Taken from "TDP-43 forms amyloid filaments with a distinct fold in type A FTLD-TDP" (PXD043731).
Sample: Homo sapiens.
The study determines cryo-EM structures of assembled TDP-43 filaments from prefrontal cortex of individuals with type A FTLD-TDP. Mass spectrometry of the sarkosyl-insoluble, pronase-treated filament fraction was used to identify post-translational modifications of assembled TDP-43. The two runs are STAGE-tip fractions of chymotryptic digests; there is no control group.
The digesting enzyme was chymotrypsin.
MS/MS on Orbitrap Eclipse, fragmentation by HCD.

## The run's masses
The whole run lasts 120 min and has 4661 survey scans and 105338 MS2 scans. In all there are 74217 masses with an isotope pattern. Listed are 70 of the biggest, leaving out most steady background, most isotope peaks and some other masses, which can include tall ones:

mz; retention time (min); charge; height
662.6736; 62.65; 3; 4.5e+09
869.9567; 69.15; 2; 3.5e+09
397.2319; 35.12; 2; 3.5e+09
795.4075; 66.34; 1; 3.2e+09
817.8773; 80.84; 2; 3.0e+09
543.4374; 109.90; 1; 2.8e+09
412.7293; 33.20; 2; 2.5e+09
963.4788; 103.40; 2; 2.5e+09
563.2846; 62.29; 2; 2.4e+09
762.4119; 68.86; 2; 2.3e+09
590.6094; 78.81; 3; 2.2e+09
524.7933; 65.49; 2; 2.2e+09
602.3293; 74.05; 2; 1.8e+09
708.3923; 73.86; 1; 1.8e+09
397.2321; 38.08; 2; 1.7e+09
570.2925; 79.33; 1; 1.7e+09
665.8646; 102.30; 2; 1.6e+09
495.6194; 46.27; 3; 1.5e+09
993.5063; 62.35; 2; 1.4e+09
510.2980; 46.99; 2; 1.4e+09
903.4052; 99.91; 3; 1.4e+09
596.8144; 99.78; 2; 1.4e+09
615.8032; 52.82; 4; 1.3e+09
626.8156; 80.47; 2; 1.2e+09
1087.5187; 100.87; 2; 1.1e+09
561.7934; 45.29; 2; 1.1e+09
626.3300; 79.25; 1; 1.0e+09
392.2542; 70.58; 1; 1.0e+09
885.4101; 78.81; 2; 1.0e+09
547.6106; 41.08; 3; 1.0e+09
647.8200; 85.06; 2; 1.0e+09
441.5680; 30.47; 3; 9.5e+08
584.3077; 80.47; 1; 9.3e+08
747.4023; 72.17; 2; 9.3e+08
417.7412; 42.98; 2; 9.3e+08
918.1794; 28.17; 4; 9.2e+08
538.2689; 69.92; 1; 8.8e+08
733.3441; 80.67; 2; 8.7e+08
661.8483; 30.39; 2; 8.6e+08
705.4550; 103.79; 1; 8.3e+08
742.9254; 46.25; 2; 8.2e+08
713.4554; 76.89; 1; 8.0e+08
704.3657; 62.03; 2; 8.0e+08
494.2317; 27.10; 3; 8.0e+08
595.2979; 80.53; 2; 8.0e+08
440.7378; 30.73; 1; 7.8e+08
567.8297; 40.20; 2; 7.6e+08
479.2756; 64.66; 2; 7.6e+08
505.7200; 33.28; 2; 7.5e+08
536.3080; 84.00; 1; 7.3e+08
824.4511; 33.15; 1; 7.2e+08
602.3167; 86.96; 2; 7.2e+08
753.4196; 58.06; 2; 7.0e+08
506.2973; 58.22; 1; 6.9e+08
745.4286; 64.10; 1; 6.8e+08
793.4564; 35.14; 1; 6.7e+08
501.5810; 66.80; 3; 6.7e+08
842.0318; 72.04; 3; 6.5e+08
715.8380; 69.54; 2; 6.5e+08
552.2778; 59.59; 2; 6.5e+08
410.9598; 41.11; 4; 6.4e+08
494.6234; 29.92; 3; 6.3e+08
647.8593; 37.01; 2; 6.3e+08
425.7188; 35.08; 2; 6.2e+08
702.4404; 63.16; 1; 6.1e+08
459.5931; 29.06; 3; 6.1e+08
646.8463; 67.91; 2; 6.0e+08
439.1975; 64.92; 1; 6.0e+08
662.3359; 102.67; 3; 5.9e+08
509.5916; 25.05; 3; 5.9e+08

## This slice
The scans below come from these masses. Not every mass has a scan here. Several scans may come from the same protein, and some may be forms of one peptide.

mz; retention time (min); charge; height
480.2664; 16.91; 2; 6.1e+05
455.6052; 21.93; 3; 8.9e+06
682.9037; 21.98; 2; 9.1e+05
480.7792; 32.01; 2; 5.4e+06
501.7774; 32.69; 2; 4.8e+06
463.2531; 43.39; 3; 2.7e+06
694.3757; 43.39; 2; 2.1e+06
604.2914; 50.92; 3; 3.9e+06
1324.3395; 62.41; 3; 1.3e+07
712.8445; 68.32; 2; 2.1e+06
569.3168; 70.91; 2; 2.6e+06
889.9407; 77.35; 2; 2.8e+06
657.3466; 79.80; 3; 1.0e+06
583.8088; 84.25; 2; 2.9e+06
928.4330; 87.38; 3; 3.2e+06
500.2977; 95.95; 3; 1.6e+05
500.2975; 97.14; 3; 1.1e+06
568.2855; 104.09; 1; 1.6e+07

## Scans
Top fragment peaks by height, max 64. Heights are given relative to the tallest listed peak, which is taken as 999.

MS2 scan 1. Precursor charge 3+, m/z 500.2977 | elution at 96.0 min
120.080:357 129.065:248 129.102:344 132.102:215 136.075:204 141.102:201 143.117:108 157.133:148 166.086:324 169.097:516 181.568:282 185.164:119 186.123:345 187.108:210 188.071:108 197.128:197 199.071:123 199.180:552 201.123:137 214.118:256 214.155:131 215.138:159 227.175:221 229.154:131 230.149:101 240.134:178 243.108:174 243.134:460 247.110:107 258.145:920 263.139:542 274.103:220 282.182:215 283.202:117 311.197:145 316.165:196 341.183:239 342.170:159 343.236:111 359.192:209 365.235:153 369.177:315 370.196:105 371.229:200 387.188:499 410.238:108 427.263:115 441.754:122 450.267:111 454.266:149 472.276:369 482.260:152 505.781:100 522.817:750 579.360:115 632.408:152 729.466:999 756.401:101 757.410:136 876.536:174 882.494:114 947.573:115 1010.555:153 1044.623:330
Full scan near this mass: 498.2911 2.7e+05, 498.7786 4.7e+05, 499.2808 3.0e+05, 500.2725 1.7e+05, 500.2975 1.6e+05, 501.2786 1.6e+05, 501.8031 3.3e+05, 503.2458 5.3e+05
Best candidate: GANVLPAFPPKKLF - 99%
Protein: Sorting nexin-17 (SNX17, Q15036)
Fragment annotation: 166.09 (y1); 632.41 (y5); 729.47 (y6); 365.24 (y6^2+); 876.54 (y7); 947.57 (y8); 1044.62 (y9); 522.82 (y9^2+); 579.36 (y10^2+); 129.07 (b2); 243.11 (b3); 282.18 (internal-LPA); 316.17 (internal-PAF); 120.08 (F immonium)

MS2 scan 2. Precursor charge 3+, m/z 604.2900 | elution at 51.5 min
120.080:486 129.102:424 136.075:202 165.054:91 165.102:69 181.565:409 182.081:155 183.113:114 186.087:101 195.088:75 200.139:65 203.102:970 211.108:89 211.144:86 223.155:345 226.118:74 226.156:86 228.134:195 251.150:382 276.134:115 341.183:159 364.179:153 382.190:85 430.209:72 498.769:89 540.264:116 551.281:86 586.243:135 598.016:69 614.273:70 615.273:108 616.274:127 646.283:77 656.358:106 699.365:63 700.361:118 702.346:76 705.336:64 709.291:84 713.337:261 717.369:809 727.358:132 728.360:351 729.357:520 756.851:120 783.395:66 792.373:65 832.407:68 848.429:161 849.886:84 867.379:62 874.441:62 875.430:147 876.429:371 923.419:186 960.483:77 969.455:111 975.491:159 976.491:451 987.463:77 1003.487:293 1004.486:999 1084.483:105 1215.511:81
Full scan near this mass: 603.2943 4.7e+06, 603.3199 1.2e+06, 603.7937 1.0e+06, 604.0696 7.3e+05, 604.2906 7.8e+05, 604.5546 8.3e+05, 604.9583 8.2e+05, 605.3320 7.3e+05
Best candidate: INASPIMDHDPRNPAY - 99%
Protein: Receptor-type tyrosine-protein phosphatase N2 (PTPRN2, Q92932)
Fragment annotation: 182.08 (y1); 717.37 (y6); 832.41 (y7); 969.46 (y8); 1084.48 (y9); 1215.51 (y10); 713.34 (y12^2+); 756.85 (y13^2+); 792.37 (y14^2+); 228.13 (b2); 211.11 (b2-17); 200.14 (a2); 136.08 (Y immonium)

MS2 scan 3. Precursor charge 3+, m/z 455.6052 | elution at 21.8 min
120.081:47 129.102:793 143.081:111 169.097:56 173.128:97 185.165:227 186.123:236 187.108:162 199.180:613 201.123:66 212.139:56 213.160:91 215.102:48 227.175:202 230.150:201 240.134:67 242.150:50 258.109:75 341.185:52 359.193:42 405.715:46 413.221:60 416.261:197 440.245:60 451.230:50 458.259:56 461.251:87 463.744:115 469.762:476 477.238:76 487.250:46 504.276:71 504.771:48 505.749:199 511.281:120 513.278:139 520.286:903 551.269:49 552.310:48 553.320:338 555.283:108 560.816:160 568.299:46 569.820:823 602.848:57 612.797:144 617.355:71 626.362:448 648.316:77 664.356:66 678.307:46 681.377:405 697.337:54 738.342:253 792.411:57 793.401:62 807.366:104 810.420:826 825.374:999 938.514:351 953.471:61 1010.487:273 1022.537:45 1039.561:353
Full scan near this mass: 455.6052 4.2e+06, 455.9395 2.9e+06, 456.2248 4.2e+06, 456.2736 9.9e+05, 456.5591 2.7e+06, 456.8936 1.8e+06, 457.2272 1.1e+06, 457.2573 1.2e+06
Best candidate: ILVTKEQHRQL - 99%
Protein: Sorting nexin-17 (SNX17, Q15036)
Fragment annotation: 416.26 (y3); 553.32 (y4); 681.38 (y5); 810.42 (y6); 405.72 (y6^2+); 938.51 (y7); 469.76 (y7^2+); 1039.56 (y8); 520.29 (y8^2+); 569.82 (y9^2+); 626.36 (y10^2+); 227.18 (b2); 617.36 (b10^2+); 242.15 (y2-18); 664.36 (y5-17); 792.41 (y6-18); 793.40 (y6-17); 461.25 (y7-17^2+); 1022.54 (y8-17); 511.28 (y8-18^2+); 560.82 (y9-18^2+); 199.18 (a2); 173.13 (internal-VT-28); 185.17 (internal-LV-28); 201.12 (internal-VT); 212.14 (internal-TK-18); 213.16 (internal-LV); 230.15 (internal-TK); 341.19 (internal-TKE-18); 359.19 (internal-TKE); 458.26 (internal-VTKE); 487.25 (internal-TKEQ); 551.27 (internal-EQHR)
Further peaks fit a co-eluting peptide: AADVGKSGTEREF (3+), giving 143.08 (b2); 258.11 (b3); 451.23 (y3); 738.34 (y6); 825.37 (y7); 953.47 (y8); 1010.49 (y9)

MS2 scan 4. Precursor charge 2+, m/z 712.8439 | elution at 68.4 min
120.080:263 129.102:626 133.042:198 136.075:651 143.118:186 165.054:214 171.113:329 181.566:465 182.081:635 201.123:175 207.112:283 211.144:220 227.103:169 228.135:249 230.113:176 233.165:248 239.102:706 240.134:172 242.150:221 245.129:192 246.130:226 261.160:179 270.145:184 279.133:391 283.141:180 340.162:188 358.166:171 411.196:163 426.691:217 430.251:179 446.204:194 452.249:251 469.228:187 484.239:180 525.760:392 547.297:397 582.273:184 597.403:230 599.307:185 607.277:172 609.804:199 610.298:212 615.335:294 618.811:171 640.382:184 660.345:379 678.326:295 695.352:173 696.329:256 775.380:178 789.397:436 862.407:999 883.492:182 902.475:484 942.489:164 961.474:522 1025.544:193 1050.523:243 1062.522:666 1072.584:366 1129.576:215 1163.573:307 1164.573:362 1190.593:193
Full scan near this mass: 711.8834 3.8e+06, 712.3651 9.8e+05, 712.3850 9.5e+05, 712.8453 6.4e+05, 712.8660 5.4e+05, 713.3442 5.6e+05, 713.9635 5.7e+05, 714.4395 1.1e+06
Best candidate: YAQTVSDIERGW - 99%
Protein: Sorting nexin-17 (SNX17, Q15036)
Fragment annotation: 660.35 (y5); 775.38 (y6); 862.41 (y7); 961.47 (y8); 1062.52 (y9); 1190.59 (y10); 1163.57 (b10); 446.20 (b4-18); 207.11 (a2); 136.08 (Y immonium); 1164.57 (b10 M+1)

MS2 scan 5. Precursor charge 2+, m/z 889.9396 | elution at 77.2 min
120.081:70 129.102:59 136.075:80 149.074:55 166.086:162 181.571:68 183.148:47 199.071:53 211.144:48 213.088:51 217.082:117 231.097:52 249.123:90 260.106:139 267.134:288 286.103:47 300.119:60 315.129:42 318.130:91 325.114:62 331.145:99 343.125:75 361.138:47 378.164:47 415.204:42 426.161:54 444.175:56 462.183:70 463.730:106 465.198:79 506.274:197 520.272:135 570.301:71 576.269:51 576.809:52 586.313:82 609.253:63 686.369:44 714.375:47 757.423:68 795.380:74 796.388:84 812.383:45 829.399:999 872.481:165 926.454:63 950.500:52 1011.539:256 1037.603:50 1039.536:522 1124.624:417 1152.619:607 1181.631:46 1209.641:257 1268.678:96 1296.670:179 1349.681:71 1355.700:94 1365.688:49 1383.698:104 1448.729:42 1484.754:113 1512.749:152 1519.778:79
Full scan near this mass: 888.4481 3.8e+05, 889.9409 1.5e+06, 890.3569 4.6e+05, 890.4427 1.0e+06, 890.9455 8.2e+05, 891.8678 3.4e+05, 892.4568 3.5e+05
Best candidate: MQAVRQDPLLGSSETF - 99%
Protein: Sorting nexin-17 (SNX17, Q15036)
Fragment annotation: 166.09 (y1); 267.13 (y2); 1349.68 (y12); 1448.73 (y13); 1519.78 (y14); 260.11 (b2); 331.15 (b3); 586.31 (b5); 714.38 (b6); 829.40 (b7); 926.45 (b8); 463.73 (b8^2+); 1039.54 (b9); 520.27 (b9^2+); 1152.62 (b10); 576.81 (b10^2+); 1209.64 (b11); 1296.67 (b12); 1383.70 (b13); 1512.75 (b14); 249.12 (y2-18); 378.16 (y3-18); 465.20 (y4-18); 609.25 (y6-18); 1365.69 (b13-18); 1011.54 (a9); 1124.62 (a10); 1268.68 (a12); 1484.75 (a14); 183.15 (internal-PL-28); 199.07 (internal-SE-18); 211.14 (internal-PL); 213.09 (internal-DP); 217.08 (internal-SE); 231.10 (internal-ET); 300.12 (internal-SET-18); 318.13 (internal-SET); 361.14 (internal-GSSE); 120.08 (F immonium)

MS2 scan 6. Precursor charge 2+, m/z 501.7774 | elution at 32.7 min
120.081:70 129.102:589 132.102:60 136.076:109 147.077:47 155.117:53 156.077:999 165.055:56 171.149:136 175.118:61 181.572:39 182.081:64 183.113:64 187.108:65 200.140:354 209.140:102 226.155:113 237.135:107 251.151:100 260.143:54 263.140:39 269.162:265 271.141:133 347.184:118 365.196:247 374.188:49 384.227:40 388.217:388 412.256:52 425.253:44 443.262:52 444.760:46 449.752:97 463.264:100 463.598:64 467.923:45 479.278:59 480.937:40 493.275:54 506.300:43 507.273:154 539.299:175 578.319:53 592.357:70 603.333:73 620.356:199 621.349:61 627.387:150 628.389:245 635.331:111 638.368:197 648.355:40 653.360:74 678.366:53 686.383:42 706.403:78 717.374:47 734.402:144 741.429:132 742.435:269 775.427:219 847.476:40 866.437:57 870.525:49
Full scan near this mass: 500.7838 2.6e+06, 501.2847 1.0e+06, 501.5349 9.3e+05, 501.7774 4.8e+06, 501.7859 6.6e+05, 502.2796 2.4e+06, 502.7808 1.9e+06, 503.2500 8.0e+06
Best candidate: NIHVNGVLH - 99%
Protein: Sorting nexin-17 (SNX17, Q15036)
Fragment annotation: 156.08 (y1); 269.16 (y2); 425.25 (y4); 539.30 (y5); 638.37 (y6); 775.43 (y7); 388.22 (y7^2+); 444.76 (y8^2+); 365.20 (b3); 635.33 (b6); 734.40 (b7); 847.48 (b8); 251.15 (y2-18); 621.35 (y6-17); 347.18 (b3-18); 717.37 (b7-17); 200.14 (a2); 706.40 (a7); 493.28 (prec-17^2+); 209.14 (internal-HV-28); 237.14 (internal-HV); 271.14 (internal-VNG); 384.23 (internal-NGVL)

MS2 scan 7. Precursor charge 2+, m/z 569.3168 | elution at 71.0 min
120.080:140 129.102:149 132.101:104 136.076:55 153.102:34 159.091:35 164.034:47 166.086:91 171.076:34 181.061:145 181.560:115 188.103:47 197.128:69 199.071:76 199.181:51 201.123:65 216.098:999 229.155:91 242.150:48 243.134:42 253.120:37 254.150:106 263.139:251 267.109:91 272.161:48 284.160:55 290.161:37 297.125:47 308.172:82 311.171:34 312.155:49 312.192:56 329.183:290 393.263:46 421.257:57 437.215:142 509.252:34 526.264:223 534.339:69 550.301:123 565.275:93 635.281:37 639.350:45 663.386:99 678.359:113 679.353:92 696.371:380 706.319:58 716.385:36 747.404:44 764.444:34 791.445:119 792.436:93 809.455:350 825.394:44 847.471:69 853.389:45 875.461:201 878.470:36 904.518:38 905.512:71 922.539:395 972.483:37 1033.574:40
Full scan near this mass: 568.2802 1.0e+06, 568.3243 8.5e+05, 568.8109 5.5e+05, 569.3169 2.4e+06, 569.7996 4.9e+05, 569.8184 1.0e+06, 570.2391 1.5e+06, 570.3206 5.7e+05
Best candidate: SQLLGLHEQL - 99%
Protein: Sorting nexin-17 (SNX17, Q15036)
Fragment annotation: 132.10 (y1); 526.26 (y4); 639.35 (y5); 696.37 (y6); 809.46 (y7); 922.54 (y8); 216.10 (b2); 329.18 (b3); 878.47 (b8); 242.15 (y2-18); 243.13 (y2-17); 678.36 (y6-18); 791.45 (y7-18); 792.44 (y7-17); 904.52 (y8-18); 905.51 (y8-17); 1033.57 (y9-17); 199.07 (b2-17); 311.17 (b3-18); 312.16 (b3-17); 188.10 (a2); 267.11 (internal-HE); 308.17 (internal-GLH); 421.26 (internal-LGLH); 437.22 (internal-GLHE)

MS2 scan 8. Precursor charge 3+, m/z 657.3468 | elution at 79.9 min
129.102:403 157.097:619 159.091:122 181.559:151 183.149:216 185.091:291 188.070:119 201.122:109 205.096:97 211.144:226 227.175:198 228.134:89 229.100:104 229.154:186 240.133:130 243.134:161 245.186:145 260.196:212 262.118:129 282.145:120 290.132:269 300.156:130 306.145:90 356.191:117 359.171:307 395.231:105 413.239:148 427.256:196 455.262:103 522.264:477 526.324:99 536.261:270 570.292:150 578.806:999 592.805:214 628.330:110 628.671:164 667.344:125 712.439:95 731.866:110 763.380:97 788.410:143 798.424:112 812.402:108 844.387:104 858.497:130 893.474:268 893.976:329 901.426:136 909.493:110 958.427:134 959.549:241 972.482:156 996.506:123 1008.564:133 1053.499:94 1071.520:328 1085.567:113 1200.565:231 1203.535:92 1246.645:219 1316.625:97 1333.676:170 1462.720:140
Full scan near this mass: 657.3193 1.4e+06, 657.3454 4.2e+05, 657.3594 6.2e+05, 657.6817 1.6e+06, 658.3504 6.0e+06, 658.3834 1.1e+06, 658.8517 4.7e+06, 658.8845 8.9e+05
Best candidate: SPPLLESPDATRESMVKL - 90%
Protein: Sorting nexin-17 (SNX17, Q15036)
Fragment annotation: 260.20 (y2); 1246.65 (y11); 1333.68 (y12); 667.34 (y12^2+); 1462.72 (y13); 731.87 (y13^2+); 788.41 (y14^2+); 893.47 (y16^2+); 185.09 (b2); 282.15 (b3); 395.23 (b4); 157.10 (a2); 893.98 (y16^2+ M+1)

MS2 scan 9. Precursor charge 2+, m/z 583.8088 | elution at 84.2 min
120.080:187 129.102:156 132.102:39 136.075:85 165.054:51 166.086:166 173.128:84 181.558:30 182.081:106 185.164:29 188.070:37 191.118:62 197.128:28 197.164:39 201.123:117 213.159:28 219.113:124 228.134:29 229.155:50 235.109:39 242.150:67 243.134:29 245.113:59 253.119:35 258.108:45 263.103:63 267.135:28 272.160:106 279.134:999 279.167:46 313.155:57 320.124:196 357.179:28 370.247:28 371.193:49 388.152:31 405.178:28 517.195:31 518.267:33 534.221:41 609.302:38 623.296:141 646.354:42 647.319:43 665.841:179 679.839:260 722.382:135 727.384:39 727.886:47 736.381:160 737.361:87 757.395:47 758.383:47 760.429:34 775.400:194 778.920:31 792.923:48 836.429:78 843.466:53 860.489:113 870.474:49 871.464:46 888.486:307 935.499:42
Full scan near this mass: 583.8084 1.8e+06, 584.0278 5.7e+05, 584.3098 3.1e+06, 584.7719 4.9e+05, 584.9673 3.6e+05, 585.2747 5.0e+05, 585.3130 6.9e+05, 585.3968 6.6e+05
Best candidate: KLQEFELPY - 99%
Protein: Sorting nexin-17 (SNX17, Q15036)
Fragment annotation: 182.08 (y1); 279.13 (y2); 370.25 (b3); 646.35 (b5); 775.40 (b6); 888.49 (b7); 757.40 (b6-18); 758.38 (b6-17); 870.47 (b7-18); 871.46 (b7-17); 860.49 (a7); 371.19 (internal-LQE); 405.18 (internal-QEF); 534.22 (internal-QEFE); 120.08 (F immonium); 136.08 (Y immonium)

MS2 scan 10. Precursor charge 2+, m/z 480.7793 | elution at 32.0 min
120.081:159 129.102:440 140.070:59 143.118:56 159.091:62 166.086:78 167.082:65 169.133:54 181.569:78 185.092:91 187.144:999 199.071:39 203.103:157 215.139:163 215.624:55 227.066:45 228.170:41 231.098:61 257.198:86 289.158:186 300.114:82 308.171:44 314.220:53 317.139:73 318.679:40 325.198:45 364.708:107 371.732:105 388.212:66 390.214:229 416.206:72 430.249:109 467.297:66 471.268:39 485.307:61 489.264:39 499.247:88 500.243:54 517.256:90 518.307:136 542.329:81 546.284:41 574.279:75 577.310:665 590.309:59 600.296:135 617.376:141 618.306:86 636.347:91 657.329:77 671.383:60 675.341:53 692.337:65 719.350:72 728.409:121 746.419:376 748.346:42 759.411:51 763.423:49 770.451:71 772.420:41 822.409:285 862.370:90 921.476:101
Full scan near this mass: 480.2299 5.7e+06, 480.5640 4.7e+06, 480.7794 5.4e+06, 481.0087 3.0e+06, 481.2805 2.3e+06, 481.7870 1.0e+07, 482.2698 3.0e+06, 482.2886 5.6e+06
Best candidate: TIEVKKGW - 99%
Protein: DnaJ homolog subfamily B member 1 (DNAJB1, P25685)
Fragment annotation: 390.21 (y3); 518.31 (y4); 617.38 (y5); 746.42 (y6); 215.14 (b2); 728.41 (y6-18); 364.71 (y6-18^2+); 187.14 (a2); 314.22 (internal-KKG); 485.31 (internal-EVKK); 159.09 (W immonium)

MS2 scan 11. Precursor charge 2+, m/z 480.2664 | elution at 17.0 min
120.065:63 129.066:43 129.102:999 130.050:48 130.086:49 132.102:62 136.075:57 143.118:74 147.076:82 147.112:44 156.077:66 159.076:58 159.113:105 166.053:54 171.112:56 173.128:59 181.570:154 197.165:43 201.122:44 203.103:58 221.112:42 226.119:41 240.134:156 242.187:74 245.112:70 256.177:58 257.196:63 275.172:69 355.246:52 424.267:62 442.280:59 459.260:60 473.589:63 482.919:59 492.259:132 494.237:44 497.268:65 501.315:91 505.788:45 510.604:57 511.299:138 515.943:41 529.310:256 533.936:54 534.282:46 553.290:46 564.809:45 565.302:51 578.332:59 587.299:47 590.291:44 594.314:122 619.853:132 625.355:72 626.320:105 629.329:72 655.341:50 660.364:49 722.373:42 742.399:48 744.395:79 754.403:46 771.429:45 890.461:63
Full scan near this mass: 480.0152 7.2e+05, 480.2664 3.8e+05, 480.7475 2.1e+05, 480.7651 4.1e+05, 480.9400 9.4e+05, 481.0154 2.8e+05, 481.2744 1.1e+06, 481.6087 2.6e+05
Best candidate: none found

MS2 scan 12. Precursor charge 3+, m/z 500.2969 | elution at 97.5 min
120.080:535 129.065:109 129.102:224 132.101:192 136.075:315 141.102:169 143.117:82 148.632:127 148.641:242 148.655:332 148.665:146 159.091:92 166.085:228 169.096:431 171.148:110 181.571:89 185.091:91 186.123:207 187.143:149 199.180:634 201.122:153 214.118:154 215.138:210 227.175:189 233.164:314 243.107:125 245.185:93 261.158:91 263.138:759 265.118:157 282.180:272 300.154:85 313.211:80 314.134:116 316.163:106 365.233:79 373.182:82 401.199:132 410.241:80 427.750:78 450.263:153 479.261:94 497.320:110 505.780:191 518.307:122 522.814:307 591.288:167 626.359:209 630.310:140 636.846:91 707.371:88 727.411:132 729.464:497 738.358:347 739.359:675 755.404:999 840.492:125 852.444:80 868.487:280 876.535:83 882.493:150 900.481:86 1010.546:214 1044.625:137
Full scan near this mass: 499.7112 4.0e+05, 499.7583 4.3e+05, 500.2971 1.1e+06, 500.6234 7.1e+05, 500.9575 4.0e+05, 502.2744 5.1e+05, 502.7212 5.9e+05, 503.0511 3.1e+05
The same precursor as scan 1, but 2 min later. Shared peaks include scan 1's b2, b3, y1, y6, y6^2+, y7, y9 and y9^2+.
Best candidate: GANVLPAFPPKKLF - 90%
Protein: Sorting nexin-17 (SNX17, Q15036)
Fragment annotation: 166.09 (y1); 729.46 (y6); 365.23 (y6^2+); 876.54 (y7); 1044.63 (y9); 522.81 (y9^2+); 129.07 (b2); 243.11 (b3); 261.16 (y2-18); 120.08 (F immonium)

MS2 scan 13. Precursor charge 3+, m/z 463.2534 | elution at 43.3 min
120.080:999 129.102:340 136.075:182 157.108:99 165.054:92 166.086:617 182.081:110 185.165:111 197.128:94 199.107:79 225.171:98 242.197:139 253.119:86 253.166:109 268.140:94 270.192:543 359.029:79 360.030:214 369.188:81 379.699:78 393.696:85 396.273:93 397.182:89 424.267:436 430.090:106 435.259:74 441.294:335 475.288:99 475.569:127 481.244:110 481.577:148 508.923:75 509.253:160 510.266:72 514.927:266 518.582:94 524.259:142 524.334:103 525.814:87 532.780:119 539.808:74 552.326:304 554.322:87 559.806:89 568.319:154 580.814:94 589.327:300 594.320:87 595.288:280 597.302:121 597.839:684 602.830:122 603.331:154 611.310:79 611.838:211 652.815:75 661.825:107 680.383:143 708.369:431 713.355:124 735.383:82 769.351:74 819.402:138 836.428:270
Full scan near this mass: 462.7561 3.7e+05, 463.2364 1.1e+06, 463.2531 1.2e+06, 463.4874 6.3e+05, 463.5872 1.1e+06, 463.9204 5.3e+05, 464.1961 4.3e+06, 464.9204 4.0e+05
Best candidate: RLPGQQLREGSF - 99%
Protein: Sorting nexin-17 (SNX17, Q15036)
Fragment annotation: 166.09 (y1); 253.12 (y2); 595.29 (y5); 708.37 (y6); 836.43 (y7); 270.19 (b2); 424.27 (b4); 552.33 (b5); 680.38 (b6); 475.29 (b8^2+); 539.81 (b9^2+); 568.32 (b10^2+); 611.84 (b11^2+); 819.40 (y7-17); 253.17 (b2-17); 559.81 (b10-17^2+); 602.83 (b11-18^2+); 603.33 (b11-17^2+); 242.20 (a2); 396.27 (a4); 524.33 (a5); 120.08 (F immonium)

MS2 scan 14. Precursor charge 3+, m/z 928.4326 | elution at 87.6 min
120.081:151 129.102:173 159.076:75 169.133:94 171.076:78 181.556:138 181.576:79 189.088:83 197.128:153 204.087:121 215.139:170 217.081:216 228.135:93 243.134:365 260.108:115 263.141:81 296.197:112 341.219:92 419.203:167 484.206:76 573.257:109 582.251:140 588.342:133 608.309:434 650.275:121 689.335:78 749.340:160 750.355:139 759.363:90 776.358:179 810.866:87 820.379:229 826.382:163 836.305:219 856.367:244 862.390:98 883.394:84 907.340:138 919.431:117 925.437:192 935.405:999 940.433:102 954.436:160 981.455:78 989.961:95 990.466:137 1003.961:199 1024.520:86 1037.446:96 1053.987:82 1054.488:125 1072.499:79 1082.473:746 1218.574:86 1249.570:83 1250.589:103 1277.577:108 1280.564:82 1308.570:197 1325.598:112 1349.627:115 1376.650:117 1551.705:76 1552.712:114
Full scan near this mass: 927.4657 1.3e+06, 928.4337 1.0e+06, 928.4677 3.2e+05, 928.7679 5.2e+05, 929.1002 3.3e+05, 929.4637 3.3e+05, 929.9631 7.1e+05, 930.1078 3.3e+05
Best candidate: RFDAC(cam)VADFPEKDC(cam)PVVVSAGNSEL with an M+1 precursor - 90%
Protein: Sorting nexin-17 (SNX17, Q15036)
Fragment annotation: 419.20 (b3); 650.28 (b5); 749.34 (b6); 820.38 (b7); 935.41 (b8); 1082.47 (b9); 1308.57 (b11); 1551.71 (b13); 776.36 (b13^2+); 856.37 (b14^2+); 954.44 (b16^2+); 1003.96 (b17^2+); 243.13 (y2-18); 573.26 (y6-17); 759.36 (y8-17); 159.08 (internal-SA); 169.13 (internal-PV-28); 189.09 (internal-SE-28); 197.13 (internal-PV); 217.08 (internal-SE); 260.11 (internal-C(cam)V); 296.20 (internal-PVV); 120.08 (F immonium); 1552.71 (b13 M+1)

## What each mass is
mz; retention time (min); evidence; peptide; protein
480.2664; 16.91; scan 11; unknown; -
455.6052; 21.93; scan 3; ILVTKEQHRQL; SNX17
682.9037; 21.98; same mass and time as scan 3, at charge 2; ILVTKEQHRQL; SNX17
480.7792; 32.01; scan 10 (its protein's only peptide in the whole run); TIEVKKGW; DNAJB1 (rests on one peptide)
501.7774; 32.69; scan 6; NIHVNGVLH; SNX17
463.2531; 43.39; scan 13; RLPGQQLREGSF; SNX17
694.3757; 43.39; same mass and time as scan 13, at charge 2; RLPGQQLREGSF; SNX17
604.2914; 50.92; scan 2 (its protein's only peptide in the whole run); INASPIMDHDPRNPAY; PTPRN2 (rests on one peptide)
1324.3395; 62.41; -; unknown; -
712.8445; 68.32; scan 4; YAQTVSDIERGW; SNX17
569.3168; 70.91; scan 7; SQLLGLHEQL; SNX17
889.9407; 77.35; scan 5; MQAVRQDPLLGSSETF; SNX17
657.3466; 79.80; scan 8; SPPLLESPDATRESMVKL; SNX17
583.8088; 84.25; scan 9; KLQEFELPY; SNX17
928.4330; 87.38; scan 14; RFDAC(cam)VADFPEKDC(cam)PVVVSAGNSEL with an M+1 precursor; SNX17
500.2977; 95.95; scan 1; GANVLPAFPPKKLF; SNX17
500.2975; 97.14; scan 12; GANVLPAFPPKKLF; SNX17
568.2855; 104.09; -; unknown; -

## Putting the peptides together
- Scans 1, 3, 4, 5, 6, 7, 8, 9, 12, 13 and 14: 10 peptides of Sorting nexin-17 (SNX17, Q15036). These scans cover residues 24-32, 38-47, 52-65, 83-98, 178-186, 225-247, 273-297, 302-313 and 415-432 of its 470 residues.